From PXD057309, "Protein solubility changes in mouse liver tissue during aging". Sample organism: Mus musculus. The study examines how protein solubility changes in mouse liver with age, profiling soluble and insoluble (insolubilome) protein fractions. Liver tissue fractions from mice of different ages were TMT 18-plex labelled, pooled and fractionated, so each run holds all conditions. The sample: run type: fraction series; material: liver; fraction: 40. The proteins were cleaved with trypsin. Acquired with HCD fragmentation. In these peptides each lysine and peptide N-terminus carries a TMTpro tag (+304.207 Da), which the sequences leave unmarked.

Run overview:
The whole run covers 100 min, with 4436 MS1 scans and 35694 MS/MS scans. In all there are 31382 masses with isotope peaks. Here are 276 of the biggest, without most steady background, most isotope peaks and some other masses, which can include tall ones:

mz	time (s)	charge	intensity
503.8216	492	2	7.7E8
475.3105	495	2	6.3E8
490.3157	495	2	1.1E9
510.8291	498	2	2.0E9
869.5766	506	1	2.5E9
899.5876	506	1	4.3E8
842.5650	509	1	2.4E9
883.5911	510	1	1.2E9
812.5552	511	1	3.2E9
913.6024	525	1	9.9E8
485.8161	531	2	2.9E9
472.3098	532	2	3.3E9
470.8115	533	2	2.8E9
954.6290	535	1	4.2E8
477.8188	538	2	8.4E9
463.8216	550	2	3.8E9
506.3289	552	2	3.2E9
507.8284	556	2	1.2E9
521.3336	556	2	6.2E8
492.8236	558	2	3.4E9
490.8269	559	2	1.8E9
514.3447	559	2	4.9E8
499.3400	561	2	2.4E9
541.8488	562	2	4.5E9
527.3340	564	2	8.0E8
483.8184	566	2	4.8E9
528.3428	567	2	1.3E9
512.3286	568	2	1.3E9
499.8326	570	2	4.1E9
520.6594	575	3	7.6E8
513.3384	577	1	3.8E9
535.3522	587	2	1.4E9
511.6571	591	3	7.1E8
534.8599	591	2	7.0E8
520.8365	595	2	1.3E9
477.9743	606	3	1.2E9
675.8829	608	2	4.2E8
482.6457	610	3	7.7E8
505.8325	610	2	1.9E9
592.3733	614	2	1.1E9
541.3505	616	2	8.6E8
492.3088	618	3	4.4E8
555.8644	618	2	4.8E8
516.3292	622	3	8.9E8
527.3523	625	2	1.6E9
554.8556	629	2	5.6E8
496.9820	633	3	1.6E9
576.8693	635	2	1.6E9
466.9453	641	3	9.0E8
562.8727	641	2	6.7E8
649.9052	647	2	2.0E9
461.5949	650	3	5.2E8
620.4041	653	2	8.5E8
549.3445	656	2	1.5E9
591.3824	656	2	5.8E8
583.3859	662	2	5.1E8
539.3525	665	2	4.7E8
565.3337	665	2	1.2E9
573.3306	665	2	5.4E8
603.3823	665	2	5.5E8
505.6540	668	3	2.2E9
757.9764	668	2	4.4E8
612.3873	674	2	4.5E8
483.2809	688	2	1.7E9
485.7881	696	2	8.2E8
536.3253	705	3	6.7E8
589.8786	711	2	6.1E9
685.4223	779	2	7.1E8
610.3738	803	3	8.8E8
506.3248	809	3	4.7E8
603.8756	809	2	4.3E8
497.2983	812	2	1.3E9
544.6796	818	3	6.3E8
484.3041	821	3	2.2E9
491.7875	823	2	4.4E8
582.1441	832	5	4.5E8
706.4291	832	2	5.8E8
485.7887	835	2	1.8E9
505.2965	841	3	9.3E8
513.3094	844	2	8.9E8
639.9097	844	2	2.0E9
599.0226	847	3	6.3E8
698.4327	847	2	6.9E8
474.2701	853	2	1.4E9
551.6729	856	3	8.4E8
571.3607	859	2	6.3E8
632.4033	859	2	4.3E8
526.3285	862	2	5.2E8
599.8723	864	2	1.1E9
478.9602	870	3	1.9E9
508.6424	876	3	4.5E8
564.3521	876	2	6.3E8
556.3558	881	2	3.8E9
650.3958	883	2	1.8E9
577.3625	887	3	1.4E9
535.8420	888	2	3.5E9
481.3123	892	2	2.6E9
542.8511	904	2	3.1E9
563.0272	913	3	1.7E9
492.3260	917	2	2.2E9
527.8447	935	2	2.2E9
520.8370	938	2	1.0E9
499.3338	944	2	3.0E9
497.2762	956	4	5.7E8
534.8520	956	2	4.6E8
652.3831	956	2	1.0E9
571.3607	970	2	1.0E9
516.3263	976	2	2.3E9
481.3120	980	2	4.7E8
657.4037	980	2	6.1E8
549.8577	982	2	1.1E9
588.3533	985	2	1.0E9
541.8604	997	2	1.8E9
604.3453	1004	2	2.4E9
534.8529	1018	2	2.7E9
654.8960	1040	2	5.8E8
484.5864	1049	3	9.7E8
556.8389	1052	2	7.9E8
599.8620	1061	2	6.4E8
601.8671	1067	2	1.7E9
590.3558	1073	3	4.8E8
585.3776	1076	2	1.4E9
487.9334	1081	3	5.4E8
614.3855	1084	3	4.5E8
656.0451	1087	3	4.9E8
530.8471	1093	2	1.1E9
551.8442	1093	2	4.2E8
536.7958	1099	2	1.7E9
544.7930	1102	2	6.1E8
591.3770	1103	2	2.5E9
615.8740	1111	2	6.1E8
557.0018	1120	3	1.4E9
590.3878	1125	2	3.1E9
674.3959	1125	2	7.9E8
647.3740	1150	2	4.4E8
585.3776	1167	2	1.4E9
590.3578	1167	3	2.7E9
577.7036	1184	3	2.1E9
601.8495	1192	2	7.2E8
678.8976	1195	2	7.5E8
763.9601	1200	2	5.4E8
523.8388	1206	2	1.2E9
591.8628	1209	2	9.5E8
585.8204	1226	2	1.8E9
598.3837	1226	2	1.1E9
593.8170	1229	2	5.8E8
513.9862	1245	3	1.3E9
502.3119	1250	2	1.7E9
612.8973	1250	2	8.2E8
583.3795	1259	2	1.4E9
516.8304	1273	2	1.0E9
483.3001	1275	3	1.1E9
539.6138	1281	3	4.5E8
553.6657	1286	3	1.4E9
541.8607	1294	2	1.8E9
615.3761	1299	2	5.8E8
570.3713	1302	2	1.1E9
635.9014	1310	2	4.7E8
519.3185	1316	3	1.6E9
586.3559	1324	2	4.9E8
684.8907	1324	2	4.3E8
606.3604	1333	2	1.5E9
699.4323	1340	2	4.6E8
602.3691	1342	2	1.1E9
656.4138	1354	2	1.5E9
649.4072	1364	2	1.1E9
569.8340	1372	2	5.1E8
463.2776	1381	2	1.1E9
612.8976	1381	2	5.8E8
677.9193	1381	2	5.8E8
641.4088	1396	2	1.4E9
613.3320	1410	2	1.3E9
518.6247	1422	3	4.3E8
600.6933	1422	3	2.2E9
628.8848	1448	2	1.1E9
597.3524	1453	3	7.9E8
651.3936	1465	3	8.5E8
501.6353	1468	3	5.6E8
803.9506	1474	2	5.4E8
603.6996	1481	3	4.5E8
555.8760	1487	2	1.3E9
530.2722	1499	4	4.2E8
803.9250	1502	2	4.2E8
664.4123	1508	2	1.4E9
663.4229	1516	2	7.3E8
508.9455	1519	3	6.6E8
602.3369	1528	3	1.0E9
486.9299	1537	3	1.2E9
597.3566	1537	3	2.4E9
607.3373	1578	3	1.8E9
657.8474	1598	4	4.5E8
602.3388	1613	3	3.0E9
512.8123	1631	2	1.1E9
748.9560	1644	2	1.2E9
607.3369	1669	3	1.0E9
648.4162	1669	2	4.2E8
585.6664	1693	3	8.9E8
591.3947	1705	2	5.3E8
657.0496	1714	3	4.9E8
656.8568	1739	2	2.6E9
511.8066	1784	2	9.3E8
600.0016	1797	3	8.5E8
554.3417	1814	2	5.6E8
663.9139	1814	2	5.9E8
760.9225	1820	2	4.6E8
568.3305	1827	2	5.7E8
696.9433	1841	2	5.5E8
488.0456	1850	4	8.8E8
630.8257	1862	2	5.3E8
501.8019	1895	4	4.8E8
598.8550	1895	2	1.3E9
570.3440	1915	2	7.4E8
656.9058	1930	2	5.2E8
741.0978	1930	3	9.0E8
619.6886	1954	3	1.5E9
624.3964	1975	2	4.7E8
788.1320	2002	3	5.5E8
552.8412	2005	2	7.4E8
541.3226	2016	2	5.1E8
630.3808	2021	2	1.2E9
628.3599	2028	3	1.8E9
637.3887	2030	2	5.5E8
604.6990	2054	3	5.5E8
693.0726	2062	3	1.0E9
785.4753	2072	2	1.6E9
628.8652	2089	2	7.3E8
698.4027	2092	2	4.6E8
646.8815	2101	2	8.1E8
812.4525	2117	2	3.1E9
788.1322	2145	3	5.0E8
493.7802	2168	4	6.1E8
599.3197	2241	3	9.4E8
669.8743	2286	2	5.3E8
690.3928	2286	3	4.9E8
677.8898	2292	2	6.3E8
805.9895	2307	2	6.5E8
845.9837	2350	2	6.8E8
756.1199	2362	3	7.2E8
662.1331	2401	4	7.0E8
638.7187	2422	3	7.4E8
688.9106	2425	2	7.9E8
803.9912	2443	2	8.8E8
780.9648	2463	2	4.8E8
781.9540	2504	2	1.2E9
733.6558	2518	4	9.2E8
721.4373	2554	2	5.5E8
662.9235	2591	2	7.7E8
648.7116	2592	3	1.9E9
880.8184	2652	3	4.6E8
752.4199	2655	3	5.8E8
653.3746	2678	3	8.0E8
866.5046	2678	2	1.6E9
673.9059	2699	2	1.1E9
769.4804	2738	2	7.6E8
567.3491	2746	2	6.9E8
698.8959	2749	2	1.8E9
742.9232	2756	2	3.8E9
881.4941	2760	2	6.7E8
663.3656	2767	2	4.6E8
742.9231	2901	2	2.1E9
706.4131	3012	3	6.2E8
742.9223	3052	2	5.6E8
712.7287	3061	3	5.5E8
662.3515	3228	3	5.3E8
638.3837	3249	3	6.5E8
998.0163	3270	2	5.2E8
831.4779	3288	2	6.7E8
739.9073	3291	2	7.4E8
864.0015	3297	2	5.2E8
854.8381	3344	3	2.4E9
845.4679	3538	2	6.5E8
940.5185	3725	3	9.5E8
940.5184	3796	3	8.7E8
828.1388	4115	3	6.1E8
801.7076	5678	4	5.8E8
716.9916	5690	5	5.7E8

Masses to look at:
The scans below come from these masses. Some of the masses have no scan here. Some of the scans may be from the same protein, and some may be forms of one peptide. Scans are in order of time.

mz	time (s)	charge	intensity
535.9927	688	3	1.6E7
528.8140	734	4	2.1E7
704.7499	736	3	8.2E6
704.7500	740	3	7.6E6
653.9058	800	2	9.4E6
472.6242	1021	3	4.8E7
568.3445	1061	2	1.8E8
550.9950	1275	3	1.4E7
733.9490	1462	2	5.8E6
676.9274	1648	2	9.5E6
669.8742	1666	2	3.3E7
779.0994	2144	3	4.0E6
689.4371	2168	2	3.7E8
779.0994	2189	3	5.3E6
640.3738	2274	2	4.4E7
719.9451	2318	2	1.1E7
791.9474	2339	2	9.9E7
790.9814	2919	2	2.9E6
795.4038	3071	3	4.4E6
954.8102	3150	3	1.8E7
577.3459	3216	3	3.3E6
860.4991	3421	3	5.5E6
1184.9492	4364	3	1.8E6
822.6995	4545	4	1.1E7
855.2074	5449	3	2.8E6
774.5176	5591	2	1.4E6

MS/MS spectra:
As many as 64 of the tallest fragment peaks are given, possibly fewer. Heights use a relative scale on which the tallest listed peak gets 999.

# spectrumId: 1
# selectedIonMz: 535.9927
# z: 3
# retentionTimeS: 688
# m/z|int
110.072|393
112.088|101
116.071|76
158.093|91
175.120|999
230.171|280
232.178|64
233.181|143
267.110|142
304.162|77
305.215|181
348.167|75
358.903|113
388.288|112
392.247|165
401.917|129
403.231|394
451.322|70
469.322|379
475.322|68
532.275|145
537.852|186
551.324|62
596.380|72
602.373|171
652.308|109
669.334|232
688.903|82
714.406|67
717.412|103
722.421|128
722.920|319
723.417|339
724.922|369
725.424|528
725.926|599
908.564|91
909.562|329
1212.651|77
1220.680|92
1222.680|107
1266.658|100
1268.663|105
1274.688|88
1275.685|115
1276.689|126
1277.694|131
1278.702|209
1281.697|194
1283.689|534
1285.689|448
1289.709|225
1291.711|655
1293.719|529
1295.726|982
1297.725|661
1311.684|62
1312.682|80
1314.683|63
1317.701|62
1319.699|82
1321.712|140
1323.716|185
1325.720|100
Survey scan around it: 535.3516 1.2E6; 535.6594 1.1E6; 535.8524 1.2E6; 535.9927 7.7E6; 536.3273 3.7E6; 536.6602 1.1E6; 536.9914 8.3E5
ID: SIKHEVER
Estimated confidence: very high, 99%
Peak identities:
110.072: immonium H
112.088: immonium R-NH3
158.093: y(1)-NH3
175.120: y(1)
304.162: y(2)
305.215: tag ion
392.247: b(1)
403.231: y(3)
469.322: b(3)²⁺
532.275: y(4)
537.852: b(4)²⁺
551.324: y(6)²⁺
602.373: b(5)²⁺
652.308: y(5)-NH3
669.334: y(5)

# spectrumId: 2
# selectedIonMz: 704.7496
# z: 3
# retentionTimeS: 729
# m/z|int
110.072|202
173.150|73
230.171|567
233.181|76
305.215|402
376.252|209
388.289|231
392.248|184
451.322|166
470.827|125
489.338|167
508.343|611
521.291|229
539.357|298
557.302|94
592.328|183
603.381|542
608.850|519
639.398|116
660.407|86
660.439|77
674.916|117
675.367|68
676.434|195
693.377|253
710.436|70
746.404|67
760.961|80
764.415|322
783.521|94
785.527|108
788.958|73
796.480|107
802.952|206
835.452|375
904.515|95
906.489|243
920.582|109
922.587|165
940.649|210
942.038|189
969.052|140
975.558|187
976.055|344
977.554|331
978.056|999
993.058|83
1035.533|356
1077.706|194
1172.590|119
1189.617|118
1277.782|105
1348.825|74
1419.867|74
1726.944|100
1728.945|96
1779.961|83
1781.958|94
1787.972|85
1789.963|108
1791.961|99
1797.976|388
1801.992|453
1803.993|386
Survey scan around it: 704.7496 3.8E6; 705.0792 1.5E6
ID: SEATAAAEHKGK
Estimated confidence: very high, 99%
Peak identities:
110.072: immonium H
305.215: tag ion
392.248: b(1)
451.322: y(1)
470.827: y(3)²⁺
508.343: y(2)
521.291: b(2)
539.357: y(4)²⁺
592.328: b(3)
639.398: y(6)²⁺
674.916: y(7)²⁺
675.367: b(4)-H2O
693.377: b(4)
710.436: y(8)²⁺
746.404: b(5)-H2O
760.961: y(9)²⁺
764.415: b(5)
796.480: y(10)²⁺
802.952: b(10)²⁺
835.452: b(6)
906.489: b(7)
940.649: y(3)
1035.533: b(8)
1077.706: y(4)
1172.590: b(9)
1277.782: y(6)
1348.825: y(7)
1419.867: y(8)

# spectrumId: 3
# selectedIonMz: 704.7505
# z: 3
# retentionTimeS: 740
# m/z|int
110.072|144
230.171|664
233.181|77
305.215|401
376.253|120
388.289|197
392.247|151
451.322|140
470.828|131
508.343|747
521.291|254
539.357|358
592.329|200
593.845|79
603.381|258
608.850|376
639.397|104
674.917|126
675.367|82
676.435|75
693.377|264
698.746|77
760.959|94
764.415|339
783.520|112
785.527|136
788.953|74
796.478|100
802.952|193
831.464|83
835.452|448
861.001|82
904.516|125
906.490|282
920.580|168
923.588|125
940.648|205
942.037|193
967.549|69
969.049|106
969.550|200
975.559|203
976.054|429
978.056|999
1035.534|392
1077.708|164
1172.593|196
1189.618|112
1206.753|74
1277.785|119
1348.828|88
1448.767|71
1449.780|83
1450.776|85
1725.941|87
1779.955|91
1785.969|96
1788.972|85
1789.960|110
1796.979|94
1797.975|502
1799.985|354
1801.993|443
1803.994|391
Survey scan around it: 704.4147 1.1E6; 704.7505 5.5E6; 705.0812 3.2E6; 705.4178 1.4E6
Same precursor as scan 2 and at about the same time. The peaks in common include scan 2's y(4), y(4)²⁺, y(6), y(6)²⁺, y(7), y(7)²⁺, y(9)²⁺ and y(10)²⁺.
ID: SEATAAAEHKGK
Estimated confidence: very high, 99%
Peak identities:
110.072: immonium H
305.215: tag ion
392.247: b(1)
451.322: y(1)
470.828: y(3)²⁺
508.343: y(2)
521.291: b(2)
539.357: y(4)²⁺
592.329: b(3)
639.397: y(6)²⁺
674.917: y(7)²⁺
675.367: b(4)-H2O
693.377: b(4)
698.746: precursor-H2O³⁺
760.959: y(9)²⁺
764.415: b(5)
796.478: y(10)²⁺
802.952: b(10)²⁺
831.464: b(11)²⁺
835.452: b(6)
861.001: y(11)²⁺
906.490: b(7)
940.648: y(3)
1035.534: b(8)
1077.708: y(4)
1172.593: b(9)
1206.753: y(5)
1277.785: y(6)
1348.828: y(7)

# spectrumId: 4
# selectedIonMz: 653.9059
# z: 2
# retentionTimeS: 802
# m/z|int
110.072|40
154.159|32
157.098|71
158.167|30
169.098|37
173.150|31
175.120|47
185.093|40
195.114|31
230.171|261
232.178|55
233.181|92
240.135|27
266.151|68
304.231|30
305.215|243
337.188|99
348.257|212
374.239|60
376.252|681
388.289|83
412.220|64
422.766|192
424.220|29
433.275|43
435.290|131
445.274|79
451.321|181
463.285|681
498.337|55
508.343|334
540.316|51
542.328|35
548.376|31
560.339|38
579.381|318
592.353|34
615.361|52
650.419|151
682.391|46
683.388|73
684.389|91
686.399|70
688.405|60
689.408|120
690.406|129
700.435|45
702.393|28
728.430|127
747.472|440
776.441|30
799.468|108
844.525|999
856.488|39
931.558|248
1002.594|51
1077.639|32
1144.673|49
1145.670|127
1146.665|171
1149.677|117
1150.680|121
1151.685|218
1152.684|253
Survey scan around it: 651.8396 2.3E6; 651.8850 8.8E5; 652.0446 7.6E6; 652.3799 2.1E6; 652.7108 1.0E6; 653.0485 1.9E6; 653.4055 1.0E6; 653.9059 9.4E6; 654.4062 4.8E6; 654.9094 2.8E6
ID: ASPPAAGK
Estimated confidence: very high, 99%
Peak identities:
157.098: int. SP-CO
169.098: int. PA
185.093: int. SP
195.114: int. PP
240.135: int. PAA
266.151: int. PPA
305.215: tag ion
337.188: int. PPAA
348.257: a(1)
374.239: y(5)²⁺
376.252: b(1)
422.766: y(6)²⁺
435.290: a(2)
445.274: b(2)-H2O
451.321: y(1)
463.285: b(2)
508.343: y(2)
542.328: b(3)-H2O
560.339: b(3)
579.381: y(3)
650.419: y(4)
700.435: a(5)
728.430: b(5)
747.472: y(5)
799.468: b(6)
844.525: y(6)
856.488: b(7)
931.558: y(7)

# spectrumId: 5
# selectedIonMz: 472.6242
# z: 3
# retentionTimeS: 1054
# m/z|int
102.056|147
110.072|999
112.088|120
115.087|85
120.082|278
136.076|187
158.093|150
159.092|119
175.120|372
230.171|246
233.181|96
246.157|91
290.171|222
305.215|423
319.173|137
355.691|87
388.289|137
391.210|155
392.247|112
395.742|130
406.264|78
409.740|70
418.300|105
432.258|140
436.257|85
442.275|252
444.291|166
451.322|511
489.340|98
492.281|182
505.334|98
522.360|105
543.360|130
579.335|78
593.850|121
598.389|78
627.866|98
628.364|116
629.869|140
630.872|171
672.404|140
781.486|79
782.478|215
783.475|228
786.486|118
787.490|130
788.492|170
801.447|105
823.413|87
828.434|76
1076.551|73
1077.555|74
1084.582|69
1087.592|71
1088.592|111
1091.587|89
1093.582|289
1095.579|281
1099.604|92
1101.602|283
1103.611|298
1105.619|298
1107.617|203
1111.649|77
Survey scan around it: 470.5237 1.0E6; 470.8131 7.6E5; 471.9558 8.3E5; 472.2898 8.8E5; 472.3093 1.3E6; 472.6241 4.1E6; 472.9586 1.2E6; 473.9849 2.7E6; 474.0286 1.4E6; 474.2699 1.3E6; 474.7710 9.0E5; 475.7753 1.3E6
ID: LAAEEFK
Estimated confidence: very low, 25%
Peak identities:
102.056: immonium E
120.082: immonium F
305.215: tag ion
418.300: b(1)
451.322: y(1)
489.340: b(2)
598.389: y(2)

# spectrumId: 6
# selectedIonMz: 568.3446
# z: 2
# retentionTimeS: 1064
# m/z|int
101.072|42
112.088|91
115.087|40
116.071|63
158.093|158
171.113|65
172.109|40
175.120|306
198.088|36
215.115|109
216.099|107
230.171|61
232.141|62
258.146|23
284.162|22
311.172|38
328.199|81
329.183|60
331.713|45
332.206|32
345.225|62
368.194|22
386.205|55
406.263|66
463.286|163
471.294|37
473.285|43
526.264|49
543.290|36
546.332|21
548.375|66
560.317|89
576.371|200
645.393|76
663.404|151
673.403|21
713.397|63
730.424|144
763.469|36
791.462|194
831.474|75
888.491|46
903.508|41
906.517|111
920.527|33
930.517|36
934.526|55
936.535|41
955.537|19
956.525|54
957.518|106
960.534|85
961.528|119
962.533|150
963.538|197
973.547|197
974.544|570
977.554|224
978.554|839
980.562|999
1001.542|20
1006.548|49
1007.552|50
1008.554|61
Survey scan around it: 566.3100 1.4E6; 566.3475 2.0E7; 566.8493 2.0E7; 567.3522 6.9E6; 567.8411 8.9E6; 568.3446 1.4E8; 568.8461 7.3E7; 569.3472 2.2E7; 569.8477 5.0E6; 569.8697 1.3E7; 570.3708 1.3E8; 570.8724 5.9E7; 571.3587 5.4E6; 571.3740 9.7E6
ID: TGLSQLGR
Estimated confidence: very high, 99%
Peak identities:
101.072: immonium Q
112.088: immonium R-NH3
158.093: y(1)-NH3
175.120: y(1)
215.115: y(2)-NH3
232.141: y(2)
258.146: int. GLS
311.172: int. LSQ-H2O
328.199: y(3)-NH3
329.183: int. LSQ
345.225: y(3)
386.205: int. GLSQ
406.263: b(1)
463.286: b(2)
473.285: y(4)
543.290: y(5)-NH3
548.375: a(3)
560.317: y(5)
576.371: b(3)
645.393: b(4)-H2O
663.404: b(4)
673.403: y(6)
713.397: y(7)-NH3
730.424: y(7)
763.469: a(5)
791.462: b(5)

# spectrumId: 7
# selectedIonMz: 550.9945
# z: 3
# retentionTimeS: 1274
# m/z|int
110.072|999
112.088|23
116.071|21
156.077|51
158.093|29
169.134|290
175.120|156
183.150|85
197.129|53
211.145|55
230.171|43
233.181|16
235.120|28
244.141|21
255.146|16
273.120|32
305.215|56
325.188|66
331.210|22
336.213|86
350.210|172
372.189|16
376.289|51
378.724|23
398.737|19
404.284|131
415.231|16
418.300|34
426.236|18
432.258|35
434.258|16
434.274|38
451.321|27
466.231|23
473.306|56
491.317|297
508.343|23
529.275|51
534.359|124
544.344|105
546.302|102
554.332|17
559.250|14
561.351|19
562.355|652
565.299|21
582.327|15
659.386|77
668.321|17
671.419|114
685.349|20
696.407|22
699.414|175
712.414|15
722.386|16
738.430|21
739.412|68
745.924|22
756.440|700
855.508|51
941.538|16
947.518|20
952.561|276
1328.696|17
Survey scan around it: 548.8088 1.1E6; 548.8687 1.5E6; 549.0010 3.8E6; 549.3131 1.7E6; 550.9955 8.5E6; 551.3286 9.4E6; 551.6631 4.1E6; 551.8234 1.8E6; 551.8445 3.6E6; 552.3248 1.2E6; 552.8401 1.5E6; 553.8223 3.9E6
ID: VSAHPVPLNTGVR
Estimated confidence: very high, 99%
Peak identities:
110.072: immonium H
112.088: immonium R-NH3
158.093: y(1)-NH3
169.134: int. PV-CO
175.120: y(1)
183.150: int. PL-CO
197.129: int. PV
211.145: int. PL
235.120: int. HP
273.120: int. NTG
305.215: tag ion
325.188: int. PLN
331.210: y(3)
350.210: b(4)²⁺
372.189: int. NTGV
376.289: a(1)
378.724: y(7)²⁺
398.737: b(5)²⁺
404.284: b(1)
415.231: y(4)-NH3
426.236: int. PLNT
432.258: y(4)
473.306: b(2)-H2O
491.317: b(2)
529.275: y(5)-NH3
534.359: a(3)
544.344: b(3)-H2O
546.302: y(5)
562.355: b(3)
582.327: int. PLNTGV
659.386: y(6)
671.419: a(4)
699.414: b(4)
738.430: y(7)-H2O
739.412: y(7)-NH3
756.440: y(7)
855.508: y(8)
952.561: y(9)

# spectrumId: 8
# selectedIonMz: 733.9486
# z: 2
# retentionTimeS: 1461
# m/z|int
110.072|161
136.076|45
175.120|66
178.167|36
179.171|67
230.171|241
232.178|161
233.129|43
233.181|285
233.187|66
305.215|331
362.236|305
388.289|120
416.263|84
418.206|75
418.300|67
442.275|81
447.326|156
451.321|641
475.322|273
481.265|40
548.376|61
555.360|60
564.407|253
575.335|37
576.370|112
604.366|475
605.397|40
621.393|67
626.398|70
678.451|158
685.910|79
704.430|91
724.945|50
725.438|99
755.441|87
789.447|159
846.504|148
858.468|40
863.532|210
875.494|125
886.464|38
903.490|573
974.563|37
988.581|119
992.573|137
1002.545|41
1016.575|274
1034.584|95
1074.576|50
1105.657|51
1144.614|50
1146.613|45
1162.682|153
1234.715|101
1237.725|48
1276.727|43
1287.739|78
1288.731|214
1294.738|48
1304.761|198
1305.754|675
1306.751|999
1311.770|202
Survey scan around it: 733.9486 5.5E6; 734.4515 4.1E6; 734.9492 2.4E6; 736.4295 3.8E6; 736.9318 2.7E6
ID: GLEQGNLK
Estimated confidence: very high, 99%
Peak identities:
305.215: tag ion
362.236: b(1)
447.326: a(2)
451.321: y(1)
475.322: b(2)
564.407: y(2)
576.370: a(3)
604.366: b(3)
678.451: y(3)
724.945: precursor-H2O²⁺
725.438: precursor-NH3²⁺
789.447: b(5)
846.504: y(5)-NH3
863.532: y(5)
875.494: a(6)
886.464: b(6)-NH3
903.490: b(6)
974.563: y(6)-H2O
988.581: a(7)
992.573: y(6)
1016.575: b(7)
1105.657: y(7)

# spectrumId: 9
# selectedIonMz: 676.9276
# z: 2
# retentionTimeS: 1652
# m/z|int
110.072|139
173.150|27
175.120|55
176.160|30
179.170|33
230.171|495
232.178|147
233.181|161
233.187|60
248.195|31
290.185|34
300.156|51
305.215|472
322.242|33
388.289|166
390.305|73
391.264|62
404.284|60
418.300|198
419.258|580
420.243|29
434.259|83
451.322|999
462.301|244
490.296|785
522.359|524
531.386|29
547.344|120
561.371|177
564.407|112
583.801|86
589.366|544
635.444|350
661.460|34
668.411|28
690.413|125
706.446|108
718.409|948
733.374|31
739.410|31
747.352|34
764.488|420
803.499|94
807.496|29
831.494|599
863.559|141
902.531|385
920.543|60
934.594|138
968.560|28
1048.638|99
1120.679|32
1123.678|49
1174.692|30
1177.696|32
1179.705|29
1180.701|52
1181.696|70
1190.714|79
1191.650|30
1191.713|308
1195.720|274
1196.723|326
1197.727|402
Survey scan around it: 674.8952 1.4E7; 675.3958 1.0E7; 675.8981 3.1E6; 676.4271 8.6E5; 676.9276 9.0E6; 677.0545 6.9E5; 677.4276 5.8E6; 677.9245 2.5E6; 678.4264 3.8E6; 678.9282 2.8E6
ID: NAVELAK
Estimated confidence: very high, 99%
Peak identities:
300.156: int. AVE
305.215: tag ion
391.264: a(1)
419.258: b(1)
451.322: y(1)
462.301: a(2)
490.296: b(2)
522.359: y(2)
561.371: a(3)
589.366: b(3)
635.444: y(3)
668.411: precursor-NH3²⁺
690.413: a(4)
718.409: b(4)
764.488: y(4)
803.499: a(5)
831.494: b(5)
863.559: y(5)
902.531: b(6)
934.594: y(6)

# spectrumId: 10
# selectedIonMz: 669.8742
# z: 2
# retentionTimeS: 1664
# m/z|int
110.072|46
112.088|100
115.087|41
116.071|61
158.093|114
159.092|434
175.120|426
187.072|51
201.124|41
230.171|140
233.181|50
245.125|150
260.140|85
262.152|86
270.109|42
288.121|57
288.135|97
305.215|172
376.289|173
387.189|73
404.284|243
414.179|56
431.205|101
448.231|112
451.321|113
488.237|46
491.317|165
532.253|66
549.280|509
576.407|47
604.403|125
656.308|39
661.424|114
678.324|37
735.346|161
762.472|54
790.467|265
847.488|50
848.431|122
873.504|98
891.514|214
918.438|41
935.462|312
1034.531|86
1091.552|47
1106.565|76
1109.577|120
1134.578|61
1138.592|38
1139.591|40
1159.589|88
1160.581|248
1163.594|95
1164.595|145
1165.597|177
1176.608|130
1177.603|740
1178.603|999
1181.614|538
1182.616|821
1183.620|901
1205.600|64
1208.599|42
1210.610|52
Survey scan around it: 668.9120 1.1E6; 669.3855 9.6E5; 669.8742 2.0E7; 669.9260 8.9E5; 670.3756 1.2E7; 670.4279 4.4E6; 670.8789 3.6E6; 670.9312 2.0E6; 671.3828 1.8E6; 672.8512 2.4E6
ID: VSLGETWSR
Estimated confidence: very high, 99%
Peak identities:
112.088: immonium R-NH3
158.093: y(1)-NH3
159.092: immonium W
175.120: y(1)
245.125: y(2)-NH3
262.152: y(2)
270.109: int. GET-H2O
288.121: int. GET
305.215: tag ion
376.289: a(1)
387.189: int. SLGE
404.284: b(1)
431.205: y(3)-NH3
448.231: y(3)
491.317: b(2)
532.253: y(4)-NH3
549.280: y(4)
576.407: a(3)
604.403: b(3)
661.424: b(4)
678.324: y(5)
735.346: y(6)
762.472: a(5)
790.467: b(5)
848.431: y(7)
873.504: b(6)-H2O
891.514: b(6)
918.438: y(8)-NH3
935.462: y(8)

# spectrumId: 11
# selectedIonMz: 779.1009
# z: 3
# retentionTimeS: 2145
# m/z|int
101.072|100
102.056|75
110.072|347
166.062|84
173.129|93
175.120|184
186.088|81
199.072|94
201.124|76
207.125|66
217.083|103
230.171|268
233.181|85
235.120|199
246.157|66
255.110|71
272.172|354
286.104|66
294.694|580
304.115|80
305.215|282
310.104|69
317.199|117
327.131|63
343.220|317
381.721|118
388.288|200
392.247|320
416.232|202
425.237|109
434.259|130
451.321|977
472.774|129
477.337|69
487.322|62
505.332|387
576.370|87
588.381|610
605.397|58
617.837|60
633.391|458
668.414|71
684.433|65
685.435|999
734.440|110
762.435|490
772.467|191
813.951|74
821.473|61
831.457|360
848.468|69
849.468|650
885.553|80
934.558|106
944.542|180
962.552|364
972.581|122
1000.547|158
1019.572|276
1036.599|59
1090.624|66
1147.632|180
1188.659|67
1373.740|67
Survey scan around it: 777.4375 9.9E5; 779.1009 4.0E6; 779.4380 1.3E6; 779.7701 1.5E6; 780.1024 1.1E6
ID: SIQESLGQSESLSPHK
Estimated confidence: very high, 99%
Peak identities:
101.072: immonium Q
102.056: immonium E
110.072: immonium H
173.129: int. SL-CO
186.088: int. GQ
199.072: int. ES-H2O
201.124: int. SL
207.125: int. PH-CO
217.083: int. ES
235.120: int. PH
286.104: int. SES-H2O
294.694: y(2)²⁺
304.115: int. SES
305.215: tag ion
343.220: y(3)²⁺
392.247: b(1)
451.321: y(1)
477.337: a(2)
487.322: b(2)-H2O
505.332: b(2)
588.381: y(2)
605.397: a(3)
633.391: b(3)
668.414: y(3)-NH3
685.435: y(3)
734.440: a(4)
762.435: b(4)
772.467: y(4)
821.473: a(5)
831.457: b(5)-H2O
849.468: b(5)
885.553: y(5)
934.558: a(6)
944.542: b(6)-H2O
962.552: b(6)
972.581: y(6)
1019.572: b(7)
1147.632: b(8)
1188.659: y(8)
1373.740: y(10)

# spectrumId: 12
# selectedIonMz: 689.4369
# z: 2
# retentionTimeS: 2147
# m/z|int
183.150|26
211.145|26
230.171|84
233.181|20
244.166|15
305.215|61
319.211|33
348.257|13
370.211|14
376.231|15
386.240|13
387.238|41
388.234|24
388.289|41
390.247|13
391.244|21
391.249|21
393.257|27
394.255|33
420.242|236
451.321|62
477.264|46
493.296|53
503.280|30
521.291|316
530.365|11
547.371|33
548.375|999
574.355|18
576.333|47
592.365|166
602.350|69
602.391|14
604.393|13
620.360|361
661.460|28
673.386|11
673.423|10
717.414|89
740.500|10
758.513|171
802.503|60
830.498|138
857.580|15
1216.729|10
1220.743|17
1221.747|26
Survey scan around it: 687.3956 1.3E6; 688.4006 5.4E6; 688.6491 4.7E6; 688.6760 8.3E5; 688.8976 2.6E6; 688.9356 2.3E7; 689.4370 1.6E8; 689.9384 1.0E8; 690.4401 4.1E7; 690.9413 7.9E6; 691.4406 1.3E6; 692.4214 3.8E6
ID: DTVPIPK
Estimated confidence: very high, 99%
Peak identities:
183.150: int. PI-CO
211.145: int. PI
305.215: tag ion
420.242: b(1)
451.321: y(1)
493.296: a(2)
503.280: b(2)-H2O
521.291: b(2)
530.365: y(2)-H2O
548.375: y(2)
592.365: a(3)
602.350: b(3)-H2O
620.360: b(3)
661.460: y(3)
717.414: b(4)
740.500: y(4)-H2O
758.513: y(4)
802.503: a(5)
830.498: b(5)
857.580: y(5)

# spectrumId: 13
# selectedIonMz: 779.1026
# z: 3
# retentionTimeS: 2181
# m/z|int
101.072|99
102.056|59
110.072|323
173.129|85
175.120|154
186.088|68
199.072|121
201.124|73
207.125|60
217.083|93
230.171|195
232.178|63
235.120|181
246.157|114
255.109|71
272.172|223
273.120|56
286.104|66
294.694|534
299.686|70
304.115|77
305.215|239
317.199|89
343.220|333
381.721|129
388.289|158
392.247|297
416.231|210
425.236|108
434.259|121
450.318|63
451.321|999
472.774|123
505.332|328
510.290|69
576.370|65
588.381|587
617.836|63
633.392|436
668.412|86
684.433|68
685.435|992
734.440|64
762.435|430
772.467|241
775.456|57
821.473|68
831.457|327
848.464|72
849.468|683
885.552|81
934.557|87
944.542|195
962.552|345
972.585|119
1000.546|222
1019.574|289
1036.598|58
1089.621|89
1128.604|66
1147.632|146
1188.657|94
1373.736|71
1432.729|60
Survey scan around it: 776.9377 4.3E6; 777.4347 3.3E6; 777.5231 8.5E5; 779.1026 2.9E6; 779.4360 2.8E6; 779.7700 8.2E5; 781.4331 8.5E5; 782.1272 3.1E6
Same precursor as scan 11. The peaks in common include scan 11's y(2)²⁺, y(3), y(3)²⁺, y(4), y(5), y(6), y(8) and y(10).
ID: SIQESLGQSESLSPHK
Estimated confidence: very high, 99%
Peak identities:
101.072: immonium Q
102.056: immonium E
110.072: immonium H
173.129: int. SL-CO
186.088: int. GQ
199.072: int. ES-H2O
201.124: int. SL
207.125: int. PH-CO
217.083: int. ES
235.120: int. PH
255.109: int. GQS-H2O
273.120: int. GQS
286.104: int. SES-H2O
294.694: y(2)²⁺
304.115: int. SES
305.215: tag ion
343.220: y(3)²⁺
392.247: b(1)
451.321: y(1)
505.332: b(2)
588.381: y(2)
633.392: b(3)
668.412: y(3)-NH3
685.435: y(3)
734.440: a(4)
762.435: b(4)
772.467: y(4)
821.473: a(5)
831.457: b(5)-H2O
849.468: b(5)
885.552: y(5)
934.557: a(6)
944.542: b(6)-H2O
962.552: b(6)
972.585: y(6)
1019.574: b(7)
1147.632: b(8)
1188.657: y(8)
1373.736: y(10)
1432.729: b(11)-H2O

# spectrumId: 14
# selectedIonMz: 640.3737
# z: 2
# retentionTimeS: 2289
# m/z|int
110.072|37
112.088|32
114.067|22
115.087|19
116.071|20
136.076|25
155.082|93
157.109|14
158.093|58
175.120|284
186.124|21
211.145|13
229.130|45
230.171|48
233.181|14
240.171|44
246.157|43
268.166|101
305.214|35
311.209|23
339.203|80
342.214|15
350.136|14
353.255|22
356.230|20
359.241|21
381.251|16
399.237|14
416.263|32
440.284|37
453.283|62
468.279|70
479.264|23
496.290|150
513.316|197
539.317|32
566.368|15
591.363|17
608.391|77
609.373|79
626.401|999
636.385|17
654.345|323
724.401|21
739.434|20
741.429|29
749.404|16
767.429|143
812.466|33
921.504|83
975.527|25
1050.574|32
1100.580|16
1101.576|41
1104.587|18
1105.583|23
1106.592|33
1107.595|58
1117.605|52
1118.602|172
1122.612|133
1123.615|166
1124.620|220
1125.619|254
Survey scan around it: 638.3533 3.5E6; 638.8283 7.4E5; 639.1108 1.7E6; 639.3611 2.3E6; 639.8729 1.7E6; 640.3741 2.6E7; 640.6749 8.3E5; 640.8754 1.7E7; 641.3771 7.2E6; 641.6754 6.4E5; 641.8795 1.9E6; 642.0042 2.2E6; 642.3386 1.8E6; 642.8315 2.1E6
ID: YADLPGIAR
Estimated confidence: very high, 99%
Peak identities:
112.088: immonium R-NH3
136.076: immonium Y
155.082: int. PG
157.109: y(1)-H2O
158.093: y(1)-NH3
175.120: y(1)
211.145: int. LP
229.130: y(2)-NH3
246.157: y(2)
268.166: int. LPG
305.214: tag ion
339.203: int. PGIA
342.214: y(3)-NH3
359.241: y(3)
381.251: int. LPGI
399.237: y(4)-NH3
416.263: y(4)
440.284: a(1)
468.279: b(1)
496.290: y(5)-NH3
513.316: y(5)
539.317: b(2)
609.373: y(6)-NH3
626.401: y(6)
654.345: b(3)
724.401: y(7)-NH3
739.434: a(4)
741.429: y(7)
767.429: b(4)
812.466: y(8)
921.504: b(6)

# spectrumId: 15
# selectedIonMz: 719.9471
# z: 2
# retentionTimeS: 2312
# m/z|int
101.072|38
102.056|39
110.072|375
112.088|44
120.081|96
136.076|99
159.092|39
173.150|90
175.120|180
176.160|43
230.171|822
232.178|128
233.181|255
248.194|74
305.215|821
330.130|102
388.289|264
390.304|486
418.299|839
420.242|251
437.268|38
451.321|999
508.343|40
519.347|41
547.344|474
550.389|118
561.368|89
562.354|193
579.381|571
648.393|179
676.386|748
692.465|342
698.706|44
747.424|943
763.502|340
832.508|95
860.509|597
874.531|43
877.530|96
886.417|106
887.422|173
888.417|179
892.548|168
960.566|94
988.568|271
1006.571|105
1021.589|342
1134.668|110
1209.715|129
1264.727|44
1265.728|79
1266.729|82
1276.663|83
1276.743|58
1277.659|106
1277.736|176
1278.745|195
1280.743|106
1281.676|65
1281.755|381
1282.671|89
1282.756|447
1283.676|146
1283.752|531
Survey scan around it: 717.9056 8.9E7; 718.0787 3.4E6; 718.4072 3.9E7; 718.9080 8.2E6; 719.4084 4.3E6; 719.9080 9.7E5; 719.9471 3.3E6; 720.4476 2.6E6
ID: IEEALQK
Estimated confidence: high, 85%
Lower-ranked matches: LEEALQK - very low, 15%
These differ only by I and L, which have the same mass.
Peak identities (first sequence):
101.072: immonium Q
102.056: immonium E
305.215: tag ion
330.130: int. EEA
390.304: a(1)
418.299: b(1)
451.321: y(1)
519.347: a(2)
547.344: b(2)
561.368: y(2)-H2O
562.354: y(2)-NH3
579.381: y(2)
648.393: a(3)
676.386: b(3)
692.465: y(3)
747.424: b(4)
763.502: y(4)
832.508: a(5)
860.509: b(5)
874.531: y(5)-H2O
892.548: y(5)
960.566: a(6)
988.568: b(6)
1021.589: y(6)

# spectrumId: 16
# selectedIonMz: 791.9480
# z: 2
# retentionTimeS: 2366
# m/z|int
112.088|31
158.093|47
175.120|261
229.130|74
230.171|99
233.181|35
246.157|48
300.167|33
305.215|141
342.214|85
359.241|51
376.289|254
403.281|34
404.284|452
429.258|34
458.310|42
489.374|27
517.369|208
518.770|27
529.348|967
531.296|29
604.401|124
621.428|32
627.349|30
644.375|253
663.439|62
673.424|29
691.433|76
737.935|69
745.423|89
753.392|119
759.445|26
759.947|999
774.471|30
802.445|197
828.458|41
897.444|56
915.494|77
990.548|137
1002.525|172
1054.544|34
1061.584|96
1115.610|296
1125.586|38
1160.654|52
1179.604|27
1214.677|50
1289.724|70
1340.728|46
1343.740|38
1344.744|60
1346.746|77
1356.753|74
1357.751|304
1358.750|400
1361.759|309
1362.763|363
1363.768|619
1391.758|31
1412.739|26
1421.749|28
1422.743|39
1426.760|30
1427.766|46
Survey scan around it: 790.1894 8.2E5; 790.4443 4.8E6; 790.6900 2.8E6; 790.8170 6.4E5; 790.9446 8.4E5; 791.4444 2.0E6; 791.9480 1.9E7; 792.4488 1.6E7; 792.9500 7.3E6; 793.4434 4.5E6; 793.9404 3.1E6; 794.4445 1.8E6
ID: VLSSM[Oxidation]TDAVLAR
Estimated confidence: very high, 99%
Peak identities:
112.088: immonium R-NH3
158.093: y(1)-NH3
175.120: y(1)
229.130: y(2)-NH3
246.157: y(2)
305.215: tag ion
342.214: y(3)-NH3
359.241: y(3)
376.289: a(1)
404.284: b(1)
458.310: y(4)
489.374: a(2)
517.369: b(2)
529.348: y(5)
604.401: b(3)
627.349: y(6)-NH3
644.375: y(6)
663.439: a(4)
673.424: b(4)-H2O
691.433: b(4)
745.423: y(7)
759.947: precursor-CH4SO²⁺
774.471: b(5)-CH4SO
828.458: y(8)-CH4SO
915.494: y(9)-CH4SO
990.548: b(7)-CH4SO
1002.525: y(10)-CH4SO
1054.544: b(7)
1061.584: b(8)-CH4SO
1115.610: y(11)-CH4SO
1125.586: b(8)
1160.654: b(9)-CH4SO
1179.604: y(11)

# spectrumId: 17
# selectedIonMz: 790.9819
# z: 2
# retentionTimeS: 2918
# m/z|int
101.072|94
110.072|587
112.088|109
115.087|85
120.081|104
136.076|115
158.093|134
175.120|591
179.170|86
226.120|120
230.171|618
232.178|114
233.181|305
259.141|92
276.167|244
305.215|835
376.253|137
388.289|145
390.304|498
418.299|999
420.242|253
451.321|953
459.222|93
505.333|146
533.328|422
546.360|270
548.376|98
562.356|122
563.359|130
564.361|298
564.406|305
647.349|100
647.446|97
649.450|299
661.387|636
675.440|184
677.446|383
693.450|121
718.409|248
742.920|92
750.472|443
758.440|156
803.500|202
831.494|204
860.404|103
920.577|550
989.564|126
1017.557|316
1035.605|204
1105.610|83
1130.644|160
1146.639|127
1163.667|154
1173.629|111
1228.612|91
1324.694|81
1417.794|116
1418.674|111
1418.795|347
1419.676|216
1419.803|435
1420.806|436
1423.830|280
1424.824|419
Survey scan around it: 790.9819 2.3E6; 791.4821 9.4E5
ID: IQDGLGELK
Estimated confidence: very high, 99%
Peak identities:
101.072: immonium Q
305.215: tag ion
390.304: a(1)
418.299: b(1)
451.321: y(1)
546.360: b(2)
564.406: y(2)
661.387: b(3)
675.440: y(3)-H2O
693.450: y(3)
718.409: b(4)
750.472: y(4)
803.500: a(5)
831.494: b(5)
920.577: y(6)
989.564: a(7)
1017.557: b(7)
1035.605: y(7)
1130.644: b(8)
1146.639: y(8)-NH3
1163.667: y(8)

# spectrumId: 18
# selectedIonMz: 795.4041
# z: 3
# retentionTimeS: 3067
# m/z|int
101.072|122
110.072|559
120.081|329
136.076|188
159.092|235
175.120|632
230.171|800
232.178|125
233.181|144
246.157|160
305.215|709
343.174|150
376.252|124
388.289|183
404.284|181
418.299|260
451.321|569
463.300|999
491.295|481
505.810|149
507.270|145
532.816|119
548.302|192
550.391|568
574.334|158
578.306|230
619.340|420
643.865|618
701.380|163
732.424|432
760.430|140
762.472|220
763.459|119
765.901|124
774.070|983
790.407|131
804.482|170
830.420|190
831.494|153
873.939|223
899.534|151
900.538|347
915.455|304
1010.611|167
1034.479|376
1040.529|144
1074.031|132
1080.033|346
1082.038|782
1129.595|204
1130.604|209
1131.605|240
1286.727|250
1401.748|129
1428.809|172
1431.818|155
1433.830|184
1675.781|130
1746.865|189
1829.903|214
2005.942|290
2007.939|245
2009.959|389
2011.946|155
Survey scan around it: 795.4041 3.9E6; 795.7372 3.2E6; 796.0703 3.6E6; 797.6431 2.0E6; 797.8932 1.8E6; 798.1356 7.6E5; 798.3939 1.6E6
ID: WM[Oxidation]SEEDFEKAFNAR
Estimated confidence: very high, 99%
Peak identities:
120.081: immonium F
159.092: immonium W
175.120: y(1)
246.157: y(2)
305.215: tag ion
343.174: y(3)-NH3
463.300: a(1)
491.295: b(1)
505.810: y(6)²⁺
507.270: y(4)
574.334: b(2)-CH4SO
578.306: y(5)
643.865: y(8)²⁺
701.380: y(9)²⁺
765.901: y(10)²⁺
774.070: precursor-CH4SO³⁺
790.407: b(4)-CH4SO
830.420: y(11)²⁺
873.939: y(12)²⁺
1010.611: y(6)
1034.479: b(6)-CH4SO
1286.727: y(8)
1401.748: y(9)
1746.865: y(12)
1829.903: y(13)-CH4SO

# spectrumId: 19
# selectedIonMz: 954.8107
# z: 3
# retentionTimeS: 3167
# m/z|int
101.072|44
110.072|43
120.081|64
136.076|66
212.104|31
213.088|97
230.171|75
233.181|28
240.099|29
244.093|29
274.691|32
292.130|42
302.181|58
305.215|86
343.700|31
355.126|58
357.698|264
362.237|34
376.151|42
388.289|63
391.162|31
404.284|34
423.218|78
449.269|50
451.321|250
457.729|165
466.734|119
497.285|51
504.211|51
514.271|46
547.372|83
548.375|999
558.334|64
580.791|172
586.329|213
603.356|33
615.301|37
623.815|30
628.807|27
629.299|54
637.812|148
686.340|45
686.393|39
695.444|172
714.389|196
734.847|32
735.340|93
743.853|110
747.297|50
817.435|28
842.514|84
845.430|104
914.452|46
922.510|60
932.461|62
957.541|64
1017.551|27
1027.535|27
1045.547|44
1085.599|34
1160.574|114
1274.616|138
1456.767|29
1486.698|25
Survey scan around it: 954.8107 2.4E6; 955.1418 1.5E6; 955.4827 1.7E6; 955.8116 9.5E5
ID: GSHQMSLDNPDYQQDFFPK
Estimated confidence: very high, 99%
Peak identities:
101.072: immonium Q
110.072: immonium H
120.081: immonium F
136.076: immonium Y
212.104: int. NP
213.088: int. PD
244.093: int. QD
274.691: y(2)²⁺
292.130: int. YQ
305.215: tag ion
357.698: b(4)²⁺
362.237: b(1)
376.151: int. PDY
391.162: int. QDF
423.218: b(5)²⁺
449.269: b(2)
451.321: y(1)
457.729: b(6)-H2O²⁺
466.734: b(6)²⁺
504.211: int. PDYQ
514.271: b(7)-H2O²⁺
548.375: y(2)
558.334: a(3)
580.791: b(8)²⁺
586.329: b(3)
628.807: b(9)-H2O²⁺
629.299: b(9)-NH3²⁺
637.812: b(9)²⁺
686.340: b(10)²⁺
686.393: a(4)
695.444: y(3)
714.389: b(4)
734.847: b(11)-H2O²⁺
735.340: b(11)-NH3²⁺
743.853: b(11)²⁺
747.297: int. PDYQQD
817.435: a(5)
842.514: y(4)
845.430: b(5)
914.452: b(6)-H2O
932.461: b(6)
957.541: y(5)
1017.551: a(7)
1027.535: b(7)-H2O
1045.547: b(7)
1085.599: y(6)
1160.574: b(8)
1274.616: b(9)
1486.698: b(11)

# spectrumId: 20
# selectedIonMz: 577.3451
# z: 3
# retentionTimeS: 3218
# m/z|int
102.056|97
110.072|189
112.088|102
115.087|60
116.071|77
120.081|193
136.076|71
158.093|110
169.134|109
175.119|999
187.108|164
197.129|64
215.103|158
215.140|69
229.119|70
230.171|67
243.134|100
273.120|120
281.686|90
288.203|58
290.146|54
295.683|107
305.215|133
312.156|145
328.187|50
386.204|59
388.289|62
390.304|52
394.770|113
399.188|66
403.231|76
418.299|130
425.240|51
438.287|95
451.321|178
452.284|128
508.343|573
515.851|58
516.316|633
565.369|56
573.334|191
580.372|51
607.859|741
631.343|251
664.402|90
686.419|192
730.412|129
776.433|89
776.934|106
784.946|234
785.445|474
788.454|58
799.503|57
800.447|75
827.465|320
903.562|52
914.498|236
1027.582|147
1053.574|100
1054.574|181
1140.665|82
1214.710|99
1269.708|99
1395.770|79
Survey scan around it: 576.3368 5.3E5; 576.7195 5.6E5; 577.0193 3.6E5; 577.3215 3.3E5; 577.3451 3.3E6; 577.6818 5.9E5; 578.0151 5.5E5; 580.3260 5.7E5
ID: REILSPVDIIDR
Estimated confidence: very high, 99%
Peak identities:
102.056: immonium E
112.088: immonium R-NH3
158.093: y(1)-NH3
169.134: int. PV-CO
175.119: y(1)
187.108: int. VD-CO
197.129: int. PV
215.103: int. VD
215.140: int. EI-CO
229.119: int. DI
243.134: int. EI
273.120: y(2)-NH3
290.146: y(2)
295.683: b(2)²⁺
305.215: tag ion
312.156: int. PVD
328.187: int. VDI
386.204: y(3)-NH3
399.188: int. SPVD
403.231: y(3)
425.240: int. PVDI
452.284: b(5)²⁺
516.316: y(4)
573.334: b(2)-NH3
607.859: b(8)²⁺
631.343: y(5)
664.402: b(9)²⁺
686.419: b(3)-NH3
730.412: y(6)
799.503: b(4)-NH3
827.465: y(7)
903.562: b(5)
914.498: y(8)
1027.582: y(9)
1140.665: y(10)
1214.710: b(8)
1269.708: y(11)

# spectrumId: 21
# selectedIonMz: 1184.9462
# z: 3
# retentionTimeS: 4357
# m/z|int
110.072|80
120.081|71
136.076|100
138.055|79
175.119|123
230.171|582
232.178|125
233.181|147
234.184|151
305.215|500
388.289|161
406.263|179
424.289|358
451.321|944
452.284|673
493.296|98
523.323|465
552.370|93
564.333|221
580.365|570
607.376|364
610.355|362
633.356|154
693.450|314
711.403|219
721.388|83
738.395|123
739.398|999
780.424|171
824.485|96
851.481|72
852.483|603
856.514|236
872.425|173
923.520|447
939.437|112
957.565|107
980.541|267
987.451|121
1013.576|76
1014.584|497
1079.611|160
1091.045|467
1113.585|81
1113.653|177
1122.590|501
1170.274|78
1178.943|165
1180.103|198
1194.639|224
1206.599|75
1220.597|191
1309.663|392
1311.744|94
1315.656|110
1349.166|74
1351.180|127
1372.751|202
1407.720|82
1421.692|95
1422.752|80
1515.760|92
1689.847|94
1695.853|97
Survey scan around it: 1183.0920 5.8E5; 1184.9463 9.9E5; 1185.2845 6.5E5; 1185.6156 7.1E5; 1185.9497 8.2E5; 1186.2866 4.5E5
ID: FASEIAGVDDLGTTGRGNDMQVGTYIEK
Estimated confidence: very high, 99%
Peak identities:
120.081: immonium F
136.076: immonium Y
305.215: tag ion
424.289: a(1)
451.321: y(1)
452.284: b(1)
523.323: b(2)
580.365: y(2)
610.355: b(3)
693.450: y(3)
711.403: a(4)
721.388: b(4)-H2O
739.398: b(4)
824.485: a(5)
852.483: b(5)
856.514: y(4)
923.520: b(6)
957.565: y(5)
980.541: b(7)
1014.584: y(6)
1079.611: b(8)
1091.045: b(19)²⁺
1113.585: y(18)-H2O²⁺
1113.653: y(7)
1122.590: y(18)²⁺
1178.943: precursor-H2O³⁺
1180.103: y(19)²⁺
1194.639: b(9)
1220.597: b(21)²⁺
1309.663: b(10)
1315.656: y(22)²⁺
1349.166: b(24)²⁺
1351.180: y(23)²⁺
1372.751: y(9)
1407.720: y(24)²⁺
1421.692: b(25)-H2O²⁺
1422.752: b(11)
1515.760: y(26)²⁺

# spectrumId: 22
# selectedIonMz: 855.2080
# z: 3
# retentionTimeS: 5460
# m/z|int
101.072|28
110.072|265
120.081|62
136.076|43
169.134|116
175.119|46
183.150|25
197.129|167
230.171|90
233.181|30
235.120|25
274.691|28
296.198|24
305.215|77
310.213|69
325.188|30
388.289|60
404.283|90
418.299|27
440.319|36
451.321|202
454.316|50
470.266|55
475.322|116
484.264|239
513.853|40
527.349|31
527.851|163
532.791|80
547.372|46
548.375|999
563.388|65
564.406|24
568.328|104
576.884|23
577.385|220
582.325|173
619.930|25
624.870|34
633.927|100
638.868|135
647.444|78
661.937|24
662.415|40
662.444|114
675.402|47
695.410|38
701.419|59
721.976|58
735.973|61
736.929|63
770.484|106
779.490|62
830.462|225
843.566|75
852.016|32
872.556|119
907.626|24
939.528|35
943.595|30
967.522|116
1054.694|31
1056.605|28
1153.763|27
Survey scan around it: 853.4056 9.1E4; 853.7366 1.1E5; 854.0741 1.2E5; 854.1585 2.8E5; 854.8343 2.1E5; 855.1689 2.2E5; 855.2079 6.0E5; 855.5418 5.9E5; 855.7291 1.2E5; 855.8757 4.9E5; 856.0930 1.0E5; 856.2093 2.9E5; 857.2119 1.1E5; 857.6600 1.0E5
ID: KGIFVIGFSYPVVPK
Estimated confidence: very high, 99%
Peak identities:
120.081: immonium F
136.076: immonium Y
169.134: int. PV-CO
197.129: int. PV
274.691: y(2)²⁺
296.198: int. PVV
305.215: tag ion
451.321: y(1)
454.316: b(3)²⁺
527.851: b(4)²⁺
548.375: y(2)
577.385: b(5)²⁺
633.927: b(6)²⁺
647.444: y(3)
662.444: b(7)²⁺
735.973: b(8)²⁺
770.484: b(9)-H2O²⁺
779.490: b(9)²⁺
843.566: y(5)
852.016: b(10)-H2O²⁺
907.626: b(3)
1054.694: b(4)
1153.763: b(5)

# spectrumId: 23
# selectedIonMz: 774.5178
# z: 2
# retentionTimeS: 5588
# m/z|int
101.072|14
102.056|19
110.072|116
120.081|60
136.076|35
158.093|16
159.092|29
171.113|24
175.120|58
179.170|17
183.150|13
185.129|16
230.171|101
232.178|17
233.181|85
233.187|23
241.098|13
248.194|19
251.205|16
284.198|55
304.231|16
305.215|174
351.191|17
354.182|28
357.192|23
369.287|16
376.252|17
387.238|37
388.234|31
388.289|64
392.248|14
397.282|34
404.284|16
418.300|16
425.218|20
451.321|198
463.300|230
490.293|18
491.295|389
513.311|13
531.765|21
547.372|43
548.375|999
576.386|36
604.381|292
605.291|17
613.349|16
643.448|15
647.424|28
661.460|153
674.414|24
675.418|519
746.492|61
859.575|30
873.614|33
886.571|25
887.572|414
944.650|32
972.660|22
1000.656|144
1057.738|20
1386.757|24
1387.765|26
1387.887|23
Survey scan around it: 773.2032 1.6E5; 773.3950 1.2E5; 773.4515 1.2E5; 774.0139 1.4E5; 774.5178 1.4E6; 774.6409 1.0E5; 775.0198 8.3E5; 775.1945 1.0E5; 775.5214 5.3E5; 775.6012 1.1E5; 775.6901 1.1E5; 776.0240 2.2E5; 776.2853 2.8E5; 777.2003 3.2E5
ID: WLAVLLPK
Estimated confidence: very high, 99%
Peak identities:
159.092: immonium W
171.113: int. AV
185.129: int. LA
284.198: int. LAV
305.215: tag ion
397.282: int. LAVL
451.321: y(1)
463.300: a(1)
491.295: b(1)
548.375: y(2)
576.386: a(2)
604.381: b(2)
643.448: y(3)-H2O
647.424: a(3)
661.460: y(3)
675.418: b(3)
859.575: a(5)
873.614: y(5)
887.572: b(5)
944.650: y(6)
972.660: a(6)
1000.656: b(6)
1057.738: y(7)

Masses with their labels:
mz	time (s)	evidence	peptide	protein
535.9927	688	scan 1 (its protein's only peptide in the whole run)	SIKHEVER	Clpb (rests on one peptide)
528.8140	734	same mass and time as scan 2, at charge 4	SEATAAAEHKGK	Pck1
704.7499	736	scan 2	SEATAAAEHKGK	Pck1
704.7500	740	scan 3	SEATAAAEHKGK	Pck1
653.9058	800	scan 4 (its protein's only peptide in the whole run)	ASPPAAGK	Larp4b (rests on one peptide)
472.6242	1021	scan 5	LAAEEFK (only a guess)	Cit, if the peptide is right
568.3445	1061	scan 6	TGLSQLGR	Pck1
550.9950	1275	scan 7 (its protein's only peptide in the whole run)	VSAHPVPLNTGVR	Nmi (rests on one peptide)
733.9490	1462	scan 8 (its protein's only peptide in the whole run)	GLEQGNLK	Usp16 (rests on one peptide)
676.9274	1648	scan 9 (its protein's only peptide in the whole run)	NAVELAK	Ipo8 (or a close relative) (rests on one peptide)
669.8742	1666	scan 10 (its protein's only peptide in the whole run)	VSLGETWSR	Acox2 (rests on one peptide)
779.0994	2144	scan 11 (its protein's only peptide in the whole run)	SIQESLGQSESLSPHK	Chchd1 (rests on one peptide)
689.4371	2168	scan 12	DTVPIPK	Pck1
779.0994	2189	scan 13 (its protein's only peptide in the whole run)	SIQESLGQSESLSPHK	Chchd1 (rests on one peptide)
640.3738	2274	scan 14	YADLPGIAR	Dctn2
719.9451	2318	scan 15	IEEALQK	Cit (or a close relative)
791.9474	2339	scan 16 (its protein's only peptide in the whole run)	VLSSM[Oxidation]TDAVLAR	Otc (rests on one peptide)
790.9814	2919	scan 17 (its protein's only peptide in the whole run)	IQDGLGELK	Cul1 (rests on one peptide)
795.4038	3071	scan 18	WM[Oxidation]SEEDFEKAFNAR	Pck1
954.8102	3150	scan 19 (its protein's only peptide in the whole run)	GSHQMSLDNPDYQQDFFPK	Egfr (rests on one peptide)
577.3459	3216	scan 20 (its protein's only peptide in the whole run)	REILSPVDIIDR	Plpp3 (rests on one peptide)
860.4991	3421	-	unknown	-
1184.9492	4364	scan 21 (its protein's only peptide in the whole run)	FASEIAGVDDLGTTGRGNDMQVGTYIEK	Ndufs1 (rests on one peptide)
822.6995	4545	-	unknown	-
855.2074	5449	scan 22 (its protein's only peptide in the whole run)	KGIFVIGFSYPVVPK	Gcat (rests on one peptide)
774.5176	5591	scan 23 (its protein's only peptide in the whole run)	WLAVLLPK	Glb1 (rests on one peptide)

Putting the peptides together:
- Scans 2, 3, 6, 12 and 18: 4 peptides of Phosphoenolpyruvate carboxykinase, cytosolic [GTP] (Pck1, Q9Z2V4). These scans cover residues 101-129 and 462-473 of its 622 residues.